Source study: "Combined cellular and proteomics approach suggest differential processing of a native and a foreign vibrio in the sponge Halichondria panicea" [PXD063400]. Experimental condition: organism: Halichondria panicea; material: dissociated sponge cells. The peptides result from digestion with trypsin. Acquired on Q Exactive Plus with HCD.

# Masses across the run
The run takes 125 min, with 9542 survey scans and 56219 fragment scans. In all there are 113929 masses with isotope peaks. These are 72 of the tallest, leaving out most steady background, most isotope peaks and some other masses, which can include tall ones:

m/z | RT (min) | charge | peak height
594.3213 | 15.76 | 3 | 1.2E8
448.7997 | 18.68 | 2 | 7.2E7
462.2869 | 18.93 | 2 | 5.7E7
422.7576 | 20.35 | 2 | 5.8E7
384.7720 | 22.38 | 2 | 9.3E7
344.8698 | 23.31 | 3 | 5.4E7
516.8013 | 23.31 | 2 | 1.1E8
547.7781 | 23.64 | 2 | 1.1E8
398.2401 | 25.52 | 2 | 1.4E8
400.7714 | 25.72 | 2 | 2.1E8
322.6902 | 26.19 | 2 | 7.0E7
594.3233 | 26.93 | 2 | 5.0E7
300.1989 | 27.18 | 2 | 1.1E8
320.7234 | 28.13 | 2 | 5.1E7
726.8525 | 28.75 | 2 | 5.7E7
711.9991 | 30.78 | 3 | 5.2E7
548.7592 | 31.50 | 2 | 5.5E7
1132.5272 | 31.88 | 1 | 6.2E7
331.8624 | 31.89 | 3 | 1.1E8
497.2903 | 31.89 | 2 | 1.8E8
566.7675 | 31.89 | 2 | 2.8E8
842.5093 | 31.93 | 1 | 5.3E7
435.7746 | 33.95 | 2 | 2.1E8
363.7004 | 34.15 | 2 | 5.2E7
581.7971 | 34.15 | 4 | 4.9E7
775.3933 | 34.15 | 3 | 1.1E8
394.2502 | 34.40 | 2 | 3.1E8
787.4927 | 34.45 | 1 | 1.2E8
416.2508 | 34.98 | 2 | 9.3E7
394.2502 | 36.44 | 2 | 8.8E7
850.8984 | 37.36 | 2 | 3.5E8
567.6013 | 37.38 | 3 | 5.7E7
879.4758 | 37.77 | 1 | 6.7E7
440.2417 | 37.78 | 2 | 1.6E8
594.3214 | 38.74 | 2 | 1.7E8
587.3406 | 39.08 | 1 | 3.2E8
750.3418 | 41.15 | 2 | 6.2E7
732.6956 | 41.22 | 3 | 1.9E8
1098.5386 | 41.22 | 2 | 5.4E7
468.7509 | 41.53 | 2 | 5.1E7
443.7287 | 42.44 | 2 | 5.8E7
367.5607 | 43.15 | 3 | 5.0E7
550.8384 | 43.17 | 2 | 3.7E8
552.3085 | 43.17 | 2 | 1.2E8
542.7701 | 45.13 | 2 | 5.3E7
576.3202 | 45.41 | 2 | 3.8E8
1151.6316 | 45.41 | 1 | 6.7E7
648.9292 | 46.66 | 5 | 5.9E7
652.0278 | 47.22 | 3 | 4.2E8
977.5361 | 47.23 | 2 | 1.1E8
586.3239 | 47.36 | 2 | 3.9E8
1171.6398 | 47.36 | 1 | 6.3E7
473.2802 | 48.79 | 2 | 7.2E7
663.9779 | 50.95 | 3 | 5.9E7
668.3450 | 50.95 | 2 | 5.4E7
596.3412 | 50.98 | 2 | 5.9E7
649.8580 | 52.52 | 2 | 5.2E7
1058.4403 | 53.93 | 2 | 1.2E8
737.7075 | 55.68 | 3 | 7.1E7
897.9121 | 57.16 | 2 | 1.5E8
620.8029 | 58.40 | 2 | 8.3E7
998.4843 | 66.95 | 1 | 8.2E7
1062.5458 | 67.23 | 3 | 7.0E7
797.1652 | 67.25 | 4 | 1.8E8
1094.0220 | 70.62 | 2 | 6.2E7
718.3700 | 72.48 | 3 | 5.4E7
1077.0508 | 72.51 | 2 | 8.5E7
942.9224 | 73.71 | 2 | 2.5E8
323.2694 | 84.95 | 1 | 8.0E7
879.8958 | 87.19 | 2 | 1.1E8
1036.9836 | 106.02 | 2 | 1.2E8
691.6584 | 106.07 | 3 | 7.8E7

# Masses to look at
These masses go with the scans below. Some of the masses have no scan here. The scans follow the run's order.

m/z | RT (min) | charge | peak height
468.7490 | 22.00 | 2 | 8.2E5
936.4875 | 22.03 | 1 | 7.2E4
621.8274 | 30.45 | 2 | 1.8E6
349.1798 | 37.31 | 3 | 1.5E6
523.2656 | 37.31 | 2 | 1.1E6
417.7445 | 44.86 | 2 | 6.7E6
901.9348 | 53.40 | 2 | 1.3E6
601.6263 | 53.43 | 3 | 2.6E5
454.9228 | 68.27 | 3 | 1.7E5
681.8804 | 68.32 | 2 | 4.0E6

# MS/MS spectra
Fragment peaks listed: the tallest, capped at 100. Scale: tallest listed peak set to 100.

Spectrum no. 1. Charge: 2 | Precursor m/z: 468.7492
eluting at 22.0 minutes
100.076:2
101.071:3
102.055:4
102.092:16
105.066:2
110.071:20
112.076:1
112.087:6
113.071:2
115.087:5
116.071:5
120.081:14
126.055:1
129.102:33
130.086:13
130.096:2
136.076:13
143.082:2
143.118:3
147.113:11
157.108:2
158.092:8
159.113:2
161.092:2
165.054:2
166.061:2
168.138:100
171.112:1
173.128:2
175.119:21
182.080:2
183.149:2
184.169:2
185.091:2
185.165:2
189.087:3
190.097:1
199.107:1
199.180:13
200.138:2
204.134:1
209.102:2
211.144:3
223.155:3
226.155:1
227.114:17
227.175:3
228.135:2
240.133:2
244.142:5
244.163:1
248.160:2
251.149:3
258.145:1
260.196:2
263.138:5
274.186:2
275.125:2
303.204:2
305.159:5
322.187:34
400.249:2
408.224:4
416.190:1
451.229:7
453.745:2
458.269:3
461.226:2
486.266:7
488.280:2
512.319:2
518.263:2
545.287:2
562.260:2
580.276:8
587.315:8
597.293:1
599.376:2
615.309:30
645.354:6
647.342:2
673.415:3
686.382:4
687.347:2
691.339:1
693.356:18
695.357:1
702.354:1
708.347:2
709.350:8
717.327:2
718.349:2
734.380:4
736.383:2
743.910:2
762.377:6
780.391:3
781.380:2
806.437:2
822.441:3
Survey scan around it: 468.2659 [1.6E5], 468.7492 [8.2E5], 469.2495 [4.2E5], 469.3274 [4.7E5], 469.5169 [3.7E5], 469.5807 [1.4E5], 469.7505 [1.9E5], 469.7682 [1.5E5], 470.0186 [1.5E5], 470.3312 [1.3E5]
Labelled peaks:
Imm-E	102.055
Imm-R-NH3	112.087
Imm-F	120.081
y1-H2O	157.108
y1-NH3	158.092
y1	175.119
b2-NH3	227.114
b2	244.142
y2-NH3	305.159
y2	322.187
y3	451.229
a4	458.269
b4	486.266
a5	587.315
b5-H2O	597.293
b5	615.309
y5	693.356
a6	734.380
b6	762.377
y6	780.391
Best match: RSELEFR
Match confidence: 0.85
Other contenders: RSLEEFR (0.05)
The peaks leave doubt about the order of one residue pair.

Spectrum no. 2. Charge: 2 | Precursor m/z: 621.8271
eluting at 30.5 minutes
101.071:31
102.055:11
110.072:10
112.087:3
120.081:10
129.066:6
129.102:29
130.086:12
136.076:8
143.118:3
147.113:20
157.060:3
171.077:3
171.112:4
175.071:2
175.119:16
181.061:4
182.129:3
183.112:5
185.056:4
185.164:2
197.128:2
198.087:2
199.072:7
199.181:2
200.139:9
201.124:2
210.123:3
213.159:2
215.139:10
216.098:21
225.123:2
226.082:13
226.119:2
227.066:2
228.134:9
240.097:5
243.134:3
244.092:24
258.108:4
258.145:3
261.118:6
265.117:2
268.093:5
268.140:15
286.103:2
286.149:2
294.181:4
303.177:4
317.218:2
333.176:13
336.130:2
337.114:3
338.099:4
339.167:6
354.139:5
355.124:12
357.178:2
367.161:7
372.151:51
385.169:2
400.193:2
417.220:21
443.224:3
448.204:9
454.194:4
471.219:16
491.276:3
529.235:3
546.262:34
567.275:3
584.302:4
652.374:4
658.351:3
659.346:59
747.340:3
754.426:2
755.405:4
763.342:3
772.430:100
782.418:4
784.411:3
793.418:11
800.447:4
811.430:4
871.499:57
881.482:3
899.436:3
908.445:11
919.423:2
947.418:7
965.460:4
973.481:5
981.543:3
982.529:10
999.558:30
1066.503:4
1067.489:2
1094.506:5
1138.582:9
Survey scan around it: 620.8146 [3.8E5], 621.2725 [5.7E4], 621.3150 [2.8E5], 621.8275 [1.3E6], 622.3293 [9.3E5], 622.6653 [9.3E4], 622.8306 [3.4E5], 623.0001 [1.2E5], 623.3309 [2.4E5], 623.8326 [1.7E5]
Labelled peaks:
a1	101.071
y1-H2O	129.102
y1-NH3	130.086
int(GL-CO)	143.118
y1	147.113
int(GL)	171.112
int(QV-CO)	200.139
a2	216.098
b2-H2O	226.082
b2-NH3	227.066
int(QV)	228.134
b2	244.092
y3	317.218
b3-H2O	354.139
b3-NH3	355.124
b3	372.151
a4	443.224
b4-NH3	454.194
b4	471.219
y8-NH3	755.405
y8	772.430
y9	871.499
y10-NH3	982.529
y10	999.558
Best match: QDQVGGLMPGIK
Match confidence: 0.80

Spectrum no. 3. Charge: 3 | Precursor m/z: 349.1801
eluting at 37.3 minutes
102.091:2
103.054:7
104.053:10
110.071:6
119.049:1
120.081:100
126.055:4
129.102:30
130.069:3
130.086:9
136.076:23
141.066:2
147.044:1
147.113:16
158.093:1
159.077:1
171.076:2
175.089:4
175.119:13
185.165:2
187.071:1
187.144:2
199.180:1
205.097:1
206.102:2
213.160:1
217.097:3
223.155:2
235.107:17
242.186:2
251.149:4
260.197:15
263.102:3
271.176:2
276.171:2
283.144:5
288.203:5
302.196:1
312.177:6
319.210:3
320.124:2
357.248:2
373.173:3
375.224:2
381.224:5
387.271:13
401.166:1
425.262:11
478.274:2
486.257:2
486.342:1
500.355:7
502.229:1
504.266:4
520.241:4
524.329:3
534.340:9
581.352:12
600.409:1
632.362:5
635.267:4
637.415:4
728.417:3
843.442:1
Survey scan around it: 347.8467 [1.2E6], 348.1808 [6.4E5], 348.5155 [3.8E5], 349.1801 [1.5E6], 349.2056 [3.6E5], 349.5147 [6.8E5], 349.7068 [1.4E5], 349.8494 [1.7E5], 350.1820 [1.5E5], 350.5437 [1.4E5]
Labelled peaks:
Imm-M	104.053
Imm-H	110.071
Imm-F	120.081
y1-NH3	158.093
int(AD-CO)	159.077
a2	175.089
y1	175.119
int(VL-CO)	185.165
int(AD)	187.071
int(FG)	205.097
int(VL)	213.160
int(LH-CO)	223.155
int(DF-CO)	235.107
int(LH)	251.149
int(DF)	263.102
y2	312.177
int(DFG)	320.124
y3	425.262
y4	524.329
y5	581.352
y6	728.417
y7	843.442
Best match: MADFGVLHR
Match confidence: 0.99

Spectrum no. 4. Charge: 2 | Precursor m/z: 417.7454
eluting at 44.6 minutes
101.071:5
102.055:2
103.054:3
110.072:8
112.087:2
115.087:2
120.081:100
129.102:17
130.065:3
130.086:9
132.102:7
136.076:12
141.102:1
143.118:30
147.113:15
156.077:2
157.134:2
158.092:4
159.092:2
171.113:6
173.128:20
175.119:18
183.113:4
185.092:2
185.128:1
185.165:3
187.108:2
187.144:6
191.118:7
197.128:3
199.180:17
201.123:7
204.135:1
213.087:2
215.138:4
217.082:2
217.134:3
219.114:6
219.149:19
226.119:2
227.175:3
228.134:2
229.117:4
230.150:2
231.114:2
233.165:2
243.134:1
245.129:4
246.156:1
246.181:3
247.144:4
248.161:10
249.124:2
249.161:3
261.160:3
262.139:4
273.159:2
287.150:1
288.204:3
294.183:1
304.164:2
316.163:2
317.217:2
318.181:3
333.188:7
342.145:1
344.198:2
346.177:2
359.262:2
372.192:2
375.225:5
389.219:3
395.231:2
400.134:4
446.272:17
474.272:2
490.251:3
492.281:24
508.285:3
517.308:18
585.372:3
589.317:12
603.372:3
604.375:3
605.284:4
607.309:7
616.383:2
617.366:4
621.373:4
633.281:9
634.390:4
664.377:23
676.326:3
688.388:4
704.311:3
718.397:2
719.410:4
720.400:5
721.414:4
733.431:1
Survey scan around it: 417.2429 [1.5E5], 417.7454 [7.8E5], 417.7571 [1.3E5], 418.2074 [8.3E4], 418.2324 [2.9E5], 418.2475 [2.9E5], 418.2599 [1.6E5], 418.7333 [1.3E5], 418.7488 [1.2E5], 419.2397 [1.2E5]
Labelled peaks:
Imm-F	120.081
y1-H2O	129.102
y1-NH3	130.086
y1	147.113
y2-NH3	187.108
a2	191.118
y2	204.135
b2	219.114
b3	318.181
b4	389.219
y4	446.272
b5	517.308
y6	616.383
b7	688.388
Best match: FAVAKNGK
Match confidence: 0.98

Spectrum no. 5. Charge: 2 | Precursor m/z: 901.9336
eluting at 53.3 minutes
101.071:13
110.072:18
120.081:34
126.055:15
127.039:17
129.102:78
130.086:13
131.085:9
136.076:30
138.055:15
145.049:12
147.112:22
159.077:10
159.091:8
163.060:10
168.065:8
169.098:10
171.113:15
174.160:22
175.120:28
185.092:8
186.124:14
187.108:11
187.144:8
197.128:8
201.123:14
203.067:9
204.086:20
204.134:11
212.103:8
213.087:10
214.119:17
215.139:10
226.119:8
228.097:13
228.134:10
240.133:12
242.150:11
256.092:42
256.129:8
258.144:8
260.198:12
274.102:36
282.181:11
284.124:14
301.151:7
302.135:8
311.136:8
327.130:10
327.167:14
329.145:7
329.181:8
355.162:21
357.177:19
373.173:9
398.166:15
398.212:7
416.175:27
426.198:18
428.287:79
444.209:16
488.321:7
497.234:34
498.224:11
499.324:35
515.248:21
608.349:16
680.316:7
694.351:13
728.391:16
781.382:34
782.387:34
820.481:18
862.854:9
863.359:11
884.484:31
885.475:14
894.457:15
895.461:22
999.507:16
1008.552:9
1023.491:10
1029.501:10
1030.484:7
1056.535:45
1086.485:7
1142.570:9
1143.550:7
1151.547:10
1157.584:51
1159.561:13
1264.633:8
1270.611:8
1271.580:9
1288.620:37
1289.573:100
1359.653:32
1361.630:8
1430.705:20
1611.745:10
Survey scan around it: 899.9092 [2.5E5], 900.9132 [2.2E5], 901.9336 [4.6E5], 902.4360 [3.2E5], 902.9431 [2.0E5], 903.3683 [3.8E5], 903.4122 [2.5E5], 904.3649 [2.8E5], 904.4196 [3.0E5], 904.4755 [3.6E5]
Labelled peaks:
y1-H2O	129.102
y1-NH3	130.086
y1	147.112
int(APA)	240.133
int(TGD-H2O)	256.092
y2	260.198
int(TGD)	274.102
int(PAL)	282.181
int(DAP)	284.124
int(VND)	329.145
a3	329.181
int(DAPA)	355.162
b3	357.177
int(NDAP)	398.166
b4-H2O	426.198
y4	428.287
b4	444.209
b5-H2O	497.234
b5-NH3	498.224
y5	499.324
b5	515.248
y7	728.391
y9	884.484
y10	999.507
y11	1056.535
y12	1157.584
y13-H2O	1270.611
y13-NH3	1271.580
y13	1288.620
y14	1359.653
Best match: NEISAMTGDGVNDAPALK
Match confidence: 0.98

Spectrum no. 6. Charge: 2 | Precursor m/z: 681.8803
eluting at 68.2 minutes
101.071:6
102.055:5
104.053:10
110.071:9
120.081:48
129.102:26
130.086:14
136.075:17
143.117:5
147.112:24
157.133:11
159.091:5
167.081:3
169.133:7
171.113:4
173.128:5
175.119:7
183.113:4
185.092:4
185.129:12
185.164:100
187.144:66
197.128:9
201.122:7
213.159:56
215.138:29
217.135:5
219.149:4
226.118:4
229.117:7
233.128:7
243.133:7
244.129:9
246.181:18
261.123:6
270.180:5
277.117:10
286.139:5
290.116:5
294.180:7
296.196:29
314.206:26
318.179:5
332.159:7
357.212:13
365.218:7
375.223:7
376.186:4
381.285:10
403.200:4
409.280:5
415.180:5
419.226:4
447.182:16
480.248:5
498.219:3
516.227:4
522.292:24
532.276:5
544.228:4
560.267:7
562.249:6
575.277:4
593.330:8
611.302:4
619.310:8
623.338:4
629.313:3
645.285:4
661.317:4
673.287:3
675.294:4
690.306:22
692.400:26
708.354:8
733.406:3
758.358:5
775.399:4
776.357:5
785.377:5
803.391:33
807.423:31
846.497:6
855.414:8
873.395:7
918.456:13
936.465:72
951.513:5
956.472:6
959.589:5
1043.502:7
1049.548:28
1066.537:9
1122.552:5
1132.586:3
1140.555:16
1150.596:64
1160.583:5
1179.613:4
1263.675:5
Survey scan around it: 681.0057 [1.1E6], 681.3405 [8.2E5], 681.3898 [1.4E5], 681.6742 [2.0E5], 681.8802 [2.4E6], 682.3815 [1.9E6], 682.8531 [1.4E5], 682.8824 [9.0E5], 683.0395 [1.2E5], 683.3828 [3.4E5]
Labelled peaks:
Imm-E	102.055
Imm-F	120.081
y1-H2O	129.102
y1-NH3	130.086
int(GI-CO)	143.117
y1	147.112
int(GI)	171.113
a2	185.164
int(LT-CO)	187.144
int(LT-H2O)	197.128
int(EV-CO)	201.122
b2	213.159
int(LT)	215.138
int(EV)	229.117
int(IE)	243.133
y2	246.181
int(FE)	277.117
int(DGI)	286.139
b3-H2O	296.196
b3	314.206
int(GIF)	318.179
y3-H2O	357.212
y3	375.223
int(FEV)	376.186
b4-H2O	409.280
int(IEDG)	415.180
y4	522.292
y11-H2O^2+	623.338
y6	692.400
y7	807.423
y8-H2O	918.456
y8	936.465
y9	1049.548
y10-H2O	1132.586
y10	1150.596
y11	1263.675
Best match: VLTIEDGIFEVK
Match confidence: 0.99

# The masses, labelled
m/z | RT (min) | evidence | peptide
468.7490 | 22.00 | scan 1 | RSELEFR
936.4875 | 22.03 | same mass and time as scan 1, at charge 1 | RSELEFR
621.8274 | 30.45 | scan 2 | QDQVGGLMPGIK (uncertain)
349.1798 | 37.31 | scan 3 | MADFGVLHR
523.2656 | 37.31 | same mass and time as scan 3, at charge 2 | MADFGVLHR
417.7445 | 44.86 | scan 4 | FAVAKNGK
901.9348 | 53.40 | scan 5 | NEISAMTGDGVNDAPALK
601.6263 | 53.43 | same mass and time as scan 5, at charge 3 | NEISAMTGDGVNDAPALK
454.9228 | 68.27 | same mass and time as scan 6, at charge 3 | VLTIEDGIFEVK
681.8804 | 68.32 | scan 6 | VLTIEDGIFEVK